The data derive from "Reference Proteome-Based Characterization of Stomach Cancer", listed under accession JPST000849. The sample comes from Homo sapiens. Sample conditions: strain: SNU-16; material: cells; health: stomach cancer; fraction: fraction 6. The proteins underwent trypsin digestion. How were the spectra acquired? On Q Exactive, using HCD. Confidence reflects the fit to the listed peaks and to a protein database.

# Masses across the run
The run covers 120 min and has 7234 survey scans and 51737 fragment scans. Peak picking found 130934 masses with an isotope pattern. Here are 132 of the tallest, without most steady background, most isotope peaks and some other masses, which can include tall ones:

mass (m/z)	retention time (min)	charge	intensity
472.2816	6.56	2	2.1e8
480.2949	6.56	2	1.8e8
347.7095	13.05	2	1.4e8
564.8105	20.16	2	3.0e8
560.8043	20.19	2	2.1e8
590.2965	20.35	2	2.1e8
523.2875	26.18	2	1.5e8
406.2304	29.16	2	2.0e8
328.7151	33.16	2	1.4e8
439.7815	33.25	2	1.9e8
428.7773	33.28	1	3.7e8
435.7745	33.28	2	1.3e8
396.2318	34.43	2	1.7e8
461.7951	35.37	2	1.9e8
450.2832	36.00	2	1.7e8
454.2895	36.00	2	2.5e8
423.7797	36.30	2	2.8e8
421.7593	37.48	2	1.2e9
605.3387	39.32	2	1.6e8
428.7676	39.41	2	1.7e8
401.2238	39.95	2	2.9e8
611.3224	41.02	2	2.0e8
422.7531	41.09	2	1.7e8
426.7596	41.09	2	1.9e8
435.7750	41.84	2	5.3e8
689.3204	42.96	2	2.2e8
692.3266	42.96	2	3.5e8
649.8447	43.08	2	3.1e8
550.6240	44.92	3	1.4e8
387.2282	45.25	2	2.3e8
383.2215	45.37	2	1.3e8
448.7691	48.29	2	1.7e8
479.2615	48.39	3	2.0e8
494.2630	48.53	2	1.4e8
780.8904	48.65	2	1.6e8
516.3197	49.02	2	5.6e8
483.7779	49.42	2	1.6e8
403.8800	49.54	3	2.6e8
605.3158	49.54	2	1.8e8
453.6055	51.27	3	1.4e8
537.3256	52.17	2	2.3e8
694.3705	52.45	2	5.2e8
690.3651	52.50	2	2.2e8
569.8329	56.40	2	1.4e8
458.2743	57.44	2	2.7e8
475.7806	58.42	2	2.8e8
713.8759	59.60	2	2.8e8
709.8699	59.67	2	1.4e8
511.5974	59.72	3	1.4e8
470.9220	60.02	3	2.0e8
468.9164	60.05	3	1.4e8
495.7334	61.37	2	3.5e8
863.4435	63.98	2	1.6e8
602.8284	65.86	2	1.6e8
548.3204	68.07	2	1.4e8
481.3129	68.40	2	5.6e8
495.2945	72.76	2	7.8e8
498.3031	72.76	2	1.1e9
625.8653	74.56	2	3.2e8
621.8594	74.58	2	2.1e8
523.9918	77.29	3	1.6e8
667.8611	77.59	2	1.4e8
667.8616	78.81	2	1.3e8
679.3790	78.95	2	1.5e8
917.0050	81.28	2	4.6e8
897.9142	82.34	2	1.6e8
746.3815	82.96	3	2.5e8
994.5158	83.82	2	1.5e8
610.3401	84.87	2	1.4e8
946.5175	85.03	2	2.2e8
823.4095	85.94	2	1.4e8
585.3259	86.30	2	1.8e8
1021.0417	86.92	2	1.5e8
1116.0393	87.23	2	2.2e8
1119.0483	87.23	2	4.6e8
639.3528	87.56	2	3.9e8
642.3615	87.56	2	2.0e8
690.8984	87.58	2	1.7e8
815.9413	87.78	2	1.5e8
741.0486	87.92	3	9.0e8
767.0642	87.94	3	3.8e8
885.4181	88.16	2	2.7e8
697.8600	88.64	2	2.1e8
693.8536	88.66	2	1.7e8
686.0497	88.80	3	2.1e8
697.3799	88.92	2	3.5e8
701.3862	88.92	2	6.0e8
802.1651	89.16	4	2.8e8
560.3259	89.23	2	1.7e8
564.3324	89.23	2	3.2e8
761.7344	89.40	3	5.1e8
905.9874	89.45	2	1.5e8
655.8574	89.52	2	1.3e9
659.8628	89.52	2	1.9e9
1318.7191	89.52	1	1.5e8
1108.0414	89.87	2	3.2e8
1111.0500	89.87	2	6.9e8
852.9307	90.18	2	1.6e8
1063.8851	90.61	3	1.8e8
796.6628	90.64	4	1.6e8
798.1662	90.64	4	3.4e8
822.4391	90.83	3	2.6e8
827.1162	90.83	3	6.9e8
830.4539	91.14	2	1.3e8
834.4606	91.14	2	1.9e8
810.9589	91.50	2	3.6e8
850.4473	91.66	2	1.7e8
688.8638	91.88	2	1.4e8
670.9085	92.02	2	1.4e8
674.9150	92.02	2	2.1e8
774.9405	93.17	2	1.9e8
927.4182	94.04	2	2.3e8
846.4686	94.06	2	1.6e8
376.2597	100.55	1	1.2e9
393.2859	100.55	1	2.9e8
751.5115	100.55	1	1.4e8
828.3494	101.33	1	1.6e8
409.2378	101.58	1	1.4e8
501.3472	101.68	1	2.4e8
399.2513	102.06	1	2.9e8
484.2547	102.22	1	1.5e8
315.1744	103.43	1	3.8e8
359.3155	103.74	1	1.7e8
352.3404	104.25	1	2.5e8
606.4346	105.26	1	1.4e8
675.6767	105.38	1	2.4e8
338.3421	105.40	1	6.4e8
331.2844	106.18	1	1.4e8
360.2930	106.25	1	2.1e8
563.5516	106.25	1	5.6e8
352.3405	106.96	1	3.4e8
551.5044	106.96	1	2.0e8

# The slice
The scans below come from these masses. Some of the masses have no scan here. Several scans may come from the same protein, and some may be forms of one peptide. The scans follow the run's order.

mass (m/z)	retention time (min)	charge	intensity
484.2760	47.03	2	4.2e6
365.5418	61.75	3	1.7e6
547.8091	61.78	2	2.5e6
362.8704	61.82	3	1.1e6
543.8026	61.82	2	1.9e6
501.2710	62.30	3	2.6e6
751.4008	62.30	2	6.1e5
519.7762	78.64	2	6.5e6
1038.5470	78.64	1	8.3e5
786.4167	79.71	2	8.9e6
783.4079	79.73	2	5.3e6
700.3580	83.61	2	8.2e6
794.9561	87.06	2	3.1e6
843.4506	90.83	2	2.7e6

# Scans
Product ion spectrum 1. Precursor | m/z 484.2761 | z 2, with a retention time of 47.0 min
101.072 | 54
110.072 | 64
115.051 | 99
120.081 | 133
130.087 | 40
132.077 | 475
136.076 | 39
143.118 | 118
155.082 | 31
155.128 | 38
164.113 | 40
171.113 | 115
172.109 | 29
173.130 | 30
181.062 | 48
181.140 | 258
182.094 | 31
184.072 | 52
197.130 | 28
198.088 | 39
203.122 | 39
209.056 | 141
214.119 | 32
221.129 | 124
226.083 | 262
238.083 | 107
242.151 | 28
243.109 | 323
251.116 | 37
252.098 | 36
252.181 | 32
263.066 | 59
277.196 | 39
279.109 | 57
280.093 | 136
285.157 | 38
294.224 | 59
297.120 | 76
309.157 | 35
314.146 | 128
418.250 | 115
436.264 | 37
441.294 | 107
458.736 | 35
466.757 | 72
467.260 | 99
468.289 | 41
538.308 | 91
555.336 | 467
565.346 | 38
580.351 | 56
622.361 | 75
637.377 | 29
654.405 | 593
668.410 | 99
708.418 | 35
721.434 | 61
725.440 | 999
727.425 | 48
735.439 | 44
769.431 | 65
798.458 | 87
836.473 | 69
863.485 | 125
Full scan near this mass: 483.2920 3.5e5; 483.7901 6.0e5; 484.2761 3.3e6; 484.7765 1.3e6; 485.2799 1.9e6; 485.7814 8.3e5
Annotation: y6 at 725.44; y5 at 654.41; y4 at 555.34; b2 at 243.11; b2-NH3 at 226.08; y1 at 181.14; Imm-F at 120.08; b3 at 314.15; internal AV-CO at 143.12; internal AV at 171.11; y3 at 441.29; y4-NH3 at 538.31; b3-NH3 at 297.12; y7-NH3 at 836.47; y2 at 294.22; Imm-Q at 101.07; y1-NH3 at 164.11; y2-NH3 at 277.20; internal AVN at 285.16; y6-NH3 at 708.42; internal VN at 214.12; y5-NH3 at 637.38
Candidate: NQAVNFLR[+6.0201] (confidence 99%)
Source protein: Charged multivesicular body protein 1b (CHMP1B, Q7LBR1)

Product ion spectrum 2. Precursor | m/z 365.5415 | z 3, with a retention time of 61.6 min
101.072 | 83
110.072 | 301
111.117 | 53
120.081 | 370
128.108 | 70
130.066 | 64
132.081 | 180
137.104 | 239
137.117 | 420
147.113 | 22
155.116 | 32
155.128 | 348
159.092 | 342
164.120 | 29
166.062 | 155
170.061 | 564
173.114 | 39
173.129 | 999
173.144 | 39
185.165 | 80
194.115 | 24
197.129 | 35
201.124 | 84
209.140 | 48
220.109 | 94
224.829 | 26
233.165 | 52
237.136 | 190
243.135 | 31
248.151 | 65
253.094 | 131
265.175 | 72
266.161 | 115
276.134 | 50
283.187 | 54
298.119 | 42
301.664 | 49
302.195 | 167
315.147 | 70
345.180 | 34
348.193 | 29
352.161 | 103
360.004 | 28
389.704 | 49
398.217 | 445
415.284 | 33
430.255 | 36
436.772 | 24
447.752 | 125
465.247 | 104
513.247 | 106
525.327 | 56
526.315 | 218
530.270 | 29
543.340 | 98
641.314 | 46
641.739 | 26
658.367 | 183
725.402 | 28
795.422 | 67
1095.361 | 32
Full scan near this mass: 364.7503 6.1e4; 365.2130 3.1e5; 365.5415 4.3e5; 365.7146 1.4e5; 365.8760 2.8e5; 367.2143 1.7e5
Annotation: a2 at 173.13; y6(2+) at 398.22; y1-H2O at 137.12; Imm-F at 120.08; y1 at 155.13; Imm-H at 110.07; y4-NH3 at 526.32; internal VH at 237.14; y5 at 658.37; internal HD at 253.09; y7(2+) at 447.75; y2-NH3 at 266.16; internal HDLF at 513.25; internal LVHD at 465.25; internal VHD at 352.16; y4 at 543.34; b2 at 201.12; Imm-Q at 101.07; y2-H2O at 265.18; y6 at 795.42; y4-H2O at 525.33; y2 at 283.19; internal FQ at 276.13; y6-NH3(2+) at 389.70; internal VH-CO at 209.14; y3 at 430.26
Candidate: SLVHDLFQK[+8.0142] (confidence 99%)
Source protein: Structural maintenance of chromosomes protein 4 (SMC4, Q9NTJ3)

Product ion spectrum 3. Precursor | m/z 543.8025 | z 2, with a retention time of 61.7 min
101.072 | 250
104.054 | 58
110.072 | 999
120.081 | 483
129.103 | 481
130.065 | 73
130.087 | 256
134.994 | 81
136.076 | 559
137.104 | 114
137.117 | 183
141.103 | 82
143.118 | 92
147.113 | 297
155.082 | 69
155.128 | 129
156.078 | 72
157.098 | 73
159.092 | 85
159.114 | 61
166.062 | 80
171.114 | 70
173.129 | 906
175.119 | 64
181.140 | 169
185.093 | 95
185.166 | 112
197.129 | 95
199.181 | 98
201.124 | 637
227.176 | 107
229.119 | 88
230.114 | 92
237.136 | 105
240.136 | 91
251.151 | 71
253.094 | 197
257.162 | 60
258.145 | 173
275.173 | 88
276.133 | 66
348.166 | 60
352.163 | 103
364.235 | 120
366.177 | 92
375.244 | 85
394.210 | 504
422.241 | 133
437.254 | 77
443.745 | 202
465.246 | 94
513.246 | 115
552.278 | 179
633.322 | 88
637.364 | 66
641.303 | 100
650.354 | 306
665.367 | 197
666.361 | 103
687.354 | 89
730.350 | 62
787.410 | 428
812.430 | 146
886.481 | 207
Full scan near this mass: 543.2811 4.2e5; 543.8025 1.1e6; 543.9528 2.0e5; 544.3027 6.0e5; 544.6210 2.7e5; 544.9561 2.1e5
Relative to scan 2, this peptide measures about 8.01 Da lighter. The peaks in common include scan 2's b2. Shifted by that mass: that scan's y1 to 147.11, y2 to 275.17, y3 to 422.24, y5 to 650.35, y6 to 787.41.
Annotation: Imm-H at 110.07; a2 at 173.13; b2 at 201.12; y6(2+) at 394.21; Imm-F at 120.08; y1-H2O at 129.10; y6 at 787.41; y5 at 650.35; y1 at 147.11; y1-NH3 at 130.09; Imm-Q at 101.07; y7 at 886.48; y7(2+) at 443.75; internal HD at 253.09; b6 at 665.37; b5 at 552.28; y2-NH3 at 258.15; b7 at 812.43; y3 at 422.24; internal HDLF at 513.25; internal VH at 237.14; internal VHD at 352.16; internal LVHD at 465.25; internal HDL at 366.18; y5-NH3 at 633.32; internal DL at 229.12; y2 at 275.17; b4 at 437.25; internal FQ at 276.13; y2-H2O at 257.16
Candidate: SLVHDLFQK (confidence 99%)
Source protein: Structural maintenance of chromosomes protein 4 (SMC4, Q9NTJ3)

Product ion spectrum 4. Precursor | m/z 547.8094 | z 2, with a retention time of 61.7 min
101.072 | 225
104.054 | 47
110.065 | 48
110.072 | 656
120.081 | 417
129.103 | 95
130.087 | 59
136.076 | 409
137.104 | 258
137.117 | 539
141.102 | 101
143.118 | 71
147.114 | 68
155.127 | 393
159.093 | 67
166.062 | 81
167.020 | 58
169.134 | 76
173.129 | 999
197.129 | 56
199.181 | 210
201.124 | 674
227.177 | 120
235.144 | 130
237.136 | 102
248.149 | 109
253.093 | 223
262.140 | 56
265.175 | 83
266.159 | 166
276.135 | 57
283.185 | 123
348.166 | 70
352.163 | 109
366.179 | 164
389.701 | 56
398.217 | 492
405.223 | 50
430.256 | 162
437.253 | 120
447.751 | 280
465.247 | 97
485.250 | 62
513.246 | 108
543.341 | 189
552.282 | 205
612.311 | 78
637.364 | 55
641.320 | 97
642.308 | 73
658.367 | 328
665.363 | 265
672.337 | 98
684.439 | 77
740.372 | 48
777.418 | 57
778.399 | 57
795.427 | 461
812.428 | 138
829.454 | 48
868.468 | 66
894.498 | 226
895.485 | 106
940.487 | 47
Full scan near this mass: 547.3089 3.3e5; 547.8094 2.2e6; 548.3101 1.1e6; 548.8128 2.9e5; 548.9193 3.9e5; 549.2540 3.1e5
Same neutral mass as scan 2, at another charge and at about the same time. Recurring here: that scan's y1, y2, y3, y4, y5, y6, y6(2+) and y7(2+).
Annotation: a2 at 173.13; b2 at 201.12; Imm-H at 110.07; y1-H2O at 137.12; y6(2+) at 398.22; y6 at 795.43; Imm-F at 120.08; y1 at 155.13; y5 at 658.37; y7(2+) at 447.75; b6 at 665.36; y7 at 894.50; Imm-Q at 101.07; internal HD at 253.09; b5 at 552.28; y4 at 543.34; y2-NH3 at 266.16; internal HDL at 366.18; y3 at 430.26; b7 at 812.43; y2 at 283.19; b4 at 437.25; internal VHD at 352.16; internal HDLF at 513.25; internal VH at 237.14; internal LVHD at 465.25; y2-H2O at 265.18; internal FQ at 276.14; y6-NH3 at 778.40; y6-H2O at 777.42; y6-NH3(2+) at 389.70; a6 at 637.36; b8 at 940.49
Candidate: SLVHDLFQK[+8.0142] (confidence 99%)
Source protein: Structural maintenance of chromosomes protein 4 (SMC4, Q9NTJ3)

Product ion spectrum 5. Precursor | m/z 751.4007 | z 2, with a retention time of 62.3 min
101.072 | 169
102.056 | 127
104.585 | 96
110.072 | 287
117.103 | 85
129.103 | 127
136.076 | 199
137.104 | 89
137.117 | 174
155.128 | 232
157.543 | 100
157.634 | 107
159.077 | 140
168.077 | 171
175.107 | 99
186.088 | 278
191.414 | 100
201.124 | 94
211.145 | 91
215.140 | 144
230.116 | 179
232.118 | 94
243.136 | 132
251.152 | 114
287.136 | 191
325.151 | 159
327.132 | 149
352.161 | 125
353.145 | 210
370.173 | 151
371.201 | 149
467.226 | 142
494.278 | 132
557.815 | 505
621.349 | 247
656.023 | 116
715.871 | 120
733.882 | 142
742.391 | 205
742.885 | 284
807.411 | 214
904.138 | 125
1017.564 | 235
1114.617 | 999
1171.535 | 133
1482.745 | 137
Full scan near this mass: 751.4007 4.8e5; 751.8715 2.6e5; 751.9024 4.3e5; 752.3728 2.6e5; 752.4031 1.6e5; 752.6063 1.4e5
Annotation: y9 at 1114.62; y9(2+) at 557.82; Imm-H at 110.07; p-NH3(2+) at 742.89; b2 at 186.09; y5 at 621.35; y8 at 1017.56; y1 at 155.13; p-H2O(2+) at 742.39; b3 at 287.14; y1-H2O at 137.12; b2-H2O at 168.08; a1 at 101.07; b4-H2O at 370.17; y3 at 371.20; internal LT at 215.14; b5-H2O at 467.23; internal GT at 159.08; internal PPIW at 494.28; internal HL at 251.15; internal PI at 211.15
Candidate: QGTTPPIWHLTDK[+8.0142] (confidence 99%)
Source protein: Double-stranded RNA-specific adenosine deaminase (ADAR, P55265)

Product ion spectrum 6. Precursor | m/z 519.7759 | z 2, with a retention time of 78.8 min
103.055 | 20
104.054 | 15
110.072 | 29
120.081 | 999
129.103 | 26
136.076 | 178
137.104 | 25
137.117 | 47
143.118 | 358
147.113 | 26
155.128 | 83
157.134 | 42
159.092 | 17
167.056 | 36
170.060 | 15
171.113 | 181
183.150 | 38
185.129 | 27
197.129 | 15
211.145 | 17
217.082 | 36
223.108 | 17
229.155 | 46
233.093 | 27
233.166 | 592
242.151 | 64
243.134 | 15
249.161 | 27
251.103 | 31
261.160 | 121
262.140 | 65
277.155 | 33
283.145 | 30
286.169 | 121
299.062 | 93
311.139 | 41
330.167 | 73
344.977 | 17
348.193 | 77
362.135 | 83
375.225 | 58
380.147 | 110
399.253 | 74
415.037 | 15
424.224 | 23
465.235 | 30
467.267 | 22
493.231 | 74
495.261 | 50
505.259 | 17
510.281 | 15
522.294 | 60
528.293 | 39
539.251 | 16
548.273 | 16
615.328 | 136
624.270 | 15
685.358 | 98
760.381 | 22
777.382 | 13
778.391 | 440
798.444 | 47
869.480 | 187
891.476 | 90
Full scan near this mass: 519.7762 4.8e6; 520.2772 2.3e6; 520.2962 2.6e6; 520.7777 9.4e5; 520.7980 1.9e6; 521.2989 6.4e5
Annotation: Imm-F at 120.08; a2 at 233.17; y6 at 778.39; Imm-Y at 136.08; y5 at 615.33; b2 at 261.16; y2 at 286.17; internal YSE at 380.15; y7 at 891.48; y1 at 155.13; internal YSE-H2O at 362.14; internal LYSE at 493.23; y3 at 399.25; internal SEL at 330.17; y1-H2O at 137.12; y4 at 528.29; internal SE at 217.08; internal LY at 277.16; internal YS at 251.10; internal LY-CO at 249.16; internal YS-H2O at 233.09; b3 at 424.22; y6-H2O at 760.38; internal YS-CO at 223.11; internal EL at 243.13; Imm-M at 104.05; y4-H2O at 510.28
Candidate: FLYSELMK[+8.0142] (confidence 99%)
Source protein: Double-stranded RNA-specific adenosine deaminase (ADAR, P55265)

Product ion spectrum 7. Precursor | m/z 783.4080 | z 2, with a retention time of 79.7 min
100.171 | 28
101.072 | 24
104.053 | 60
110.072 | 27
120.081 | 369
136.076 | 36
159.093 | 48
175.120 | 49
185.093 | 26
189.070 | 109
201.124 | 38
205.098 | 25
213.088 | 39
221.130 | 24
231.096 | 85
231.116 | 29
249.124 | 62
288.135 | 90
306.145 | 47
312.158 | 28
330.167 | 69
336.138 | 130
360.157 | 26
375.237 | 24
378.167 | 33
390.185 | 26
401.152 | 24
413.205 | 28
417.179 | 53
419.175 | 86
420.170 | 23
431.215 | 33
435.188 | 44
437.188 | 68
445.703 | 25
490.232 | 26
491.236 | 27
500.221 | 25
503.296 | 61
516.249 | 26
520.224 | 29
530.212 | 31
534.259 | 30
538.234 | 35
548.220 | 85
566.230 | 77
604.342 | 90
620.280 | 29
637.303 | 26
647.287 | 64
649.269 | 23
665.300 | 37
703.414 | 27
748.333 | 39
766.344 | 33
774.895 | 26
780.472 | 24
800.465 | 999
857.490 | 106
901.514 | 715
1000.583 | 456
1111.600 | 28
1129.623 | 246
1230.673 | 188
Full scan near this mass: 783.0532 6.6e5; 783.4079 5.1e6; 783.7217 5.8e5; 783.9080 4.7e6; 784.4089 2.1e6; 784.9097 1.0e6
Annotation: y8 at 800.47; y9 at 901.51; y10 at 1000.58; Imm-F at 120.08; y11 at 1129.62; y12 at 1230.67; b3 at 336.14; b2 at 189.07; y6 at 604.34; internal GFT-H2O at 288.14; b4-H2O at 419.18; b5-H2O at 548.22; b5 at 566.23; internal TEV at 330.17; b4 at 437.19; b6-H2O at 647.29; internal FT at 249.12; y5 at 503.30; Imm-M at 104.05; y1 at 175.12; internal GFT at 306.15; internal GFTE at 435.19; b7-H2O at 748.33; internal VT at 201.12; b6 at 665.30; a5 at 538.23; internal FTE at 378.17; internal TEVT at 431.22; b7 at 766.34; internal TEV-H2O at 312.16; y7 at 703.41; internal FTE-H2O at 360.16; a6 at 637.30; p-NH3(2+) at 774.90; internal GF at 205.10; y3 at 375.24; internal FT-CO at 221.13
Candidate: MGFTEVTPVTGASLR (confidence 99%)
Source protein: Double-stranded RNA-specific adenosine deaminase (ADAR, P55265)

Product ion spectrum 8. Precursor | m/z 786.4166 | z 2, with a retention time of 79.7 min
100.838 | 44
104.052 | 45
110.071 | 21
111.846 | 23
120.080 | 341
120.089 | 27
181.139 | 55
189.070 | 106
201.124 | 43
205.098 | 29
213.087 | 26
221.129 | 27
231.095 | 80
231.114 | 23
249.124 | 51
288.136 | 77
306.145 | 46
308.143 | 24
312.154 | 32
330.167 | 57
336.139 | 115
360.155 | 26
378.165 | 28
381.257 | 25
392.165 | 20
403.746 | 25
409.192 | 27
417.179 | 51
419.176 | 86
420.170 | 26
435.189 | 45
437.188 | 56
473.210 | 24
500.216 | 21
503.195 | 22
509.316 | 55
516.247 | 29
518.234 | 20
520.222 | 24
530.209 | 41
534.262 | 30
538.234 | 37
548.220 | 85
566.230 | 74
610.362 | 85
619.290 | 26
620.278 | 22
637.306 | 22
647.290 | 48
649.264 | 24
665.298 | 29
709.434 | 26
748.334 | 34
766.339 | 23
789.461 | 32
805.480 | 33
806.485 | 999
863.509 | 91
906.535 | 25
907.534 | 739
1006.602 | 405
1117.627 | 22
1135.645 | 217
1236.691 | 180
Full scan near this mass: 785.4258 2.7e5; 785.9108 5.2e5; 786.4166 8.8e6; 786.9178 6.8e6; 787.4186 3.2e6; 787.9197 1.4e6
Against scan 7, the neutral mass is about 6.02 Da heavier. Shared peaks include that scan's b2, b3, b4, b5 and b6. Moved by the same mass: scan 7's y1 to 181.14, y3 to 381.26, y5 to 509.32, y6 to 610.36, y7 to 709.43.
Annotation: y8 at 806.49; y9 at 907.53; y10 at 1006.60; Imm-F at 120.08; y11 at 1135.65; y12 at 1236.69; b3 at 336.14; b2 at 189.07; b4-H2O at 419.18; y6 at 610.36; b5-H2O at 548.22; internal GFT-H2O at 288.14; b5 at 566.23; internal TEV at 330.17; b4 at 437.19; y1 at 181.14; y5 at 509.32; internal FT at 249.12; b6-H2O at 647.29; internal GFT at 306.15; Imm-M at 104.05; internal GFTE at 435.19; internal VT at 201.12; a5 at 538.23; b7-H2O at 748.33; y8-NH3 at 789.46; internal TEV-H2O at 312.15; internal GF at 205.10; b6 at 665.30; internal FTE at 378.17; internal FT-CO at 221.13; a4 at 409.19; internal FTE-H2O at 360.16; y7 at 709.43; y8(2+) at 403.75; y3 at 381.26; a3 at 308.14; internal FT-H2O at 231.11; a6 at 637.31; y11-H2O at 1117.63
Candidate: MGFTEVTPVTGASLR[+6.0201] (confidence 99%)
Source protein: Double-stranded RNA-specific adenosine deaminase (ADAR, P55265)

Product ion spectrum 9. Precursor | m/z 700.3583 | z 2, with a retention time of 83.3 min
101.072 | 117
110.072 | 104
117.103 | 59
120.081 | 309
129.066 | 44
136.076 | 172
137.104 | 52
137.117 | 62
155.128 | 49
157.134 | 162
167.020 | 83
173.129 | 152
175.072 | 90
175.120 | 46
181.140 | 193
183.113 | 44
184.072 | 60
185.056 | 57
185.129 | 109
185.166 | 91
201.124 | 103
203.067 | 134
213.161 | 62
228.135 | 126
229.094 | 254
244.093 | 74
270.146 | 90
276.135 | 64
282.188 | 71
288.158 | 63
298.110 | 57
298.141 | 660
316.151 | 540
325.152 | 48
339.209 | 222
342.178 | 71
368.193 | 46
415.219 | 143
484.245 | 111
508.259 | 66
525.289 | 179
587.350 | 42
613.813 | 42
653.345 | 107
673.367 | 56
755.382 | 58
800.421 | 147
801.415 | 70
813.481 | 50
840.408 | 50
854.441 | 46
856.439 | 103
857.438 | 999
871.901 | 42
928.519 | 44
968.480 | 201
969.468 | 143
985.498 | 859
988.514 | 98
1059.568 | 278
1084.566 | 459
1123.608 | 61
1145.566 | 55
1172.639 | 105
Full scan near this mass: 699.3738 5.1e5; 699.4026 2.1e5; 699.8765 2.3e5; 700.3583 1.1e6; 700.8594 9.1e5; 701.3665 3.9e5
Annotation: y7 at 857.44; y8 at 985.50; b3-H2O at 298.14; b3 at 316.15; y9 at 1084.57; Imm-F at 120.08; y3 at 339.21; y8-NH3 at 968.48; y1 at 181.14; y4 at 525.29; internal SI-CO at 173.13; y6 at 800.42; b4 at 415.22; b2 at 203.07; internal VQ at 228.14; Imm-Q at 101.07; y8-H2O(2+) at 484.25; y5 at 653.35; internal SI at 201.12; internal IV-CO at 185.17; a2 at 175.07; y2 at 282.19; y4-NH3 at 508.26; internal FQ at 276.14; a3 at 288.16; internal IV at 213.16; b2-H2O at 185.06; y7-NH3 at 840.41; internal SI-H2O at 183.11
Candidate: DSIVQGFQWGTR[+6.0201] (confidence 99%)
Source protein: 116 kDa U5 small nuclear ribonucleoprotein component (EFTUD2, Q15029)

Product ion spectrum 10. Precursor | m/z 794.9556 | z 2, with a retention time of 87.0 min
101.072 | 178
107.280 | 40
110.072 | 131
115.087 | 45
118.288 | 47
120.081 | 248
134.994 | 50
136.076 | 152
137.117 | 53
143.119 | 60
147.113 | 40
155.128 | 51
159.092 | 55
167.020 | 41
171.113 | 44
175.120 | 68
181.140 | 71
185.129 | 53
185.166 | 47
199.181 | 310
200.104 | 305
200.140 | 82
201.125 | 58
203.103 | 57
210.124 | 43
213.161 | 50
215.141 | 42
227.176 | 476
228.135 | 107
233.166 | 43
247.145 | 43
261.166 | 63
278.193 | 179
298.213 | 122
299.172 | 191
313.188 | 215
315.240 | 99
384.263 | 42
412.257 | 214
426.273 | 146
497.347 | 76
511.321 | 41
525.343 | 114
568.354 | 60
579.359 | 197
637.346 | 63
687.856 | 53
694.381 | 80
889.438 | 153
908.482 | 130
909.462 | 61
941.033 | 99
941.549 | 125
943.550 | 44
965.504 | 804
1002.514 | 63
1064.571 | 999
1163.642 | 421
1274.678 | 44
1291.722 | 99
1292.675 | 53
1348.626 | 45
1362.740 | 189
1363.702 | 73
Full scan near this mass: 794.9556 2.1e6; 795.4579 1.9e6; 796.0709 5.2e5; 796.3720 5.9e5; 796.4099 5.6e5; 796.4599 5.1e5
Annotation: y10 at 1064.57; y9 at 965.50; b2 at 227.18; y11 at 1163.64; a2 at 199.18; internal AQ at 200.10; internal LAQ at 313.19; internal LAQV at 412.26; y5 at 579.36; internal AQV at 299.17; y13 at 1362.74; y2 at 278.19; Imm-Q at 101.07; b4 at 426.27; y8 at 908.48; b3 at 298.21; b5 at 525.34; internal QV at 228.14; internal QV-CO at 200.14; y6 at 694.38; a5 at 497.35; y1 at 181.14; y2-NH3 at 261.17; y12-H2O(2+) at 637.35; internal SL at 201.13; internal LA at 185.13; y12-NH3 at 1274.68
Candidate: ILAQVVGDVDTSLPR[+6.0201] (confidence 99%)
Source protein: 116 kDa U5 small nuclear ribonucleoprotein component (EFTUD2, Q15029)

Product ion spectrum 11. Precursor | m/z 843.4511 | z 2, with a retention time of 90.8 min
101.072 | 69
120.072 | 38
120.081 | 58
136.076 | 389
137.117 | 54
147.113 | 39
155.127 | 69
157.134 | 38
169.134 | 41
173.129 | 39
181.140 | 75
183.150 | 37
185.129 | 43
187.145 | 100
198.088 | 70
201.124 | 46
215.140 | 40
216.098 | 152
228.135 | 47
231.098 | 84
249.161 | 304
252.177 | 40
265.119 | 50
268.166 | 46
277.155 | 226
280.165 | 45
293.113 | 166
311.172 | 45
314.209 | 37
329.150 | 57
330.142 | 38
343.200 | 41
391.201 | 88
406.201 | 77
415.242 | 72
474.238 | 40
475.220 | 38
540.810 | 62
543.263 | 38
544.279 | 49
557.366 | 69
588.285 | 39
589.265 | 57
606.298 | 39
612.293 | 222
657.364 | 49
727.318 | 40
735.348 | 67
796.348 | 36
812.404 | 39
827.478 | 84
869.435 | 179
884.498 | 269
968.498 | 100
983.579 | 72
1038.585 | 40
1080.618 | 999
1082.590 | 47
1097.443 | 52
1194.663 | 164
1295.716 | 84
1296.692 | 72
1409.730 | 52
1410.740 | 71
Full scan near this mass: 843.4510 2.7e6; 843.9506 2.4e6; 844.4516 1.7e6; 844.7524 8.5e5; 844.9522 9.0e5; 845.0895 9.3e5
Annotation: y10 at 1080.62; Imm-Y at 136.08; a2 at 249.16; y8 at 884.50; b2 at 277.16; internal EY at 293.11; y11 at 1194.66; internal NT at 216.10; b3 at 391.20; y7 at 827.48; y12 at 1295.72; internal LEY at 406.20; y1 at 181.14; y9 at 983.58; y3 at 415.24; y13+i at 1410.74; internal NT-H2O at 198.09; y10(2+) at 540.81; b5-NH3 at 589.27; y13 at 1409.73; internal EY-CO at 265.12; y5 at 657.36; y4 at 544.28; internal LN at 228.14; internal NPV at 311.17; b4-H2O at 474.24; y2 at 252.18; b5-H2O at 588.29; b5 at 606.30; internal NTN at 330.14; b4-NH3 at 475.22
Candidate: YLNTNPVGGLLEYAR[+6.0201] (confidence 99%)
Source protein: Double-stranded RNA-specific adenosine deaminase (ADAR, P55265)

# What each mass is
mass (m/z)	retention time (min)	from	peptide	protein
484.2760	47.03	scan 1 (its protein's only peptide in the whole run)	NQAVNFLR[+6.0201]	CHMP1B (rests on one peptide)
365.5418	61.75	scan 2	SLVHDLFQK[+8.0142]	SMC4
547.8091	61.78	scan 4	SLVHDLFQK[+8.0142]	SMC4
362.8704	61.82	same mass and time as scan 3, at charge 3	SLVHDLFQK	SMC4
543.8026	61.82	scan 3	SLVHDLFQK	SMC4
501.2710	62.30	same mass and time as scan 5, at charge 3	QGTTPPIWHLTDK[+8.0142]	ADAR
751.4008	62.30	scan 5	QGTTPPIWHLTDK[+8.0142]	ADAR
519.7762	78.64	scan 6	FLYSELMK[+8.0142]	ADAR
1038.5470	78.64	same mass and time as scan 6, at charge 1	FLYSELMK[+8.0142]	ADAR
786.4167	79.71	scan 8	MGFTEVTPVTGASLR[+6.0201]	ADAR
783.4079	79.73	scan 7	MGFTEVTPVTGASLR	ADAR
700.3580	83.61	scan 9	DSIVQGFQWGTR[+6.0201]	EFTUD2
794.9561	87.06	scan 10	ILAQVVGDVDTSLPR[+6.0201]	EFTUD2
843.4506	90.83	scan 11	YLNTNPVGGLLEYAR[+6.0201]	ADAR

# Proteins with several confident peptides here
- Scans 5, 6, 7, 8 and 11: 4 peptides of Double-stranded RNA-specific adenosine deaminase (ADAR, P55265). These scans cover residues 346-358, 722-736, 802-816 and 922-929 of its 1226 residues.
- Scans 9 and 10: 2 peptides of 116 kDa U5 small nuclear ribonucleoprotein component (EFTUD2, Q15029). These scans cover residues 380-394 and 764-775 of its 972 residues.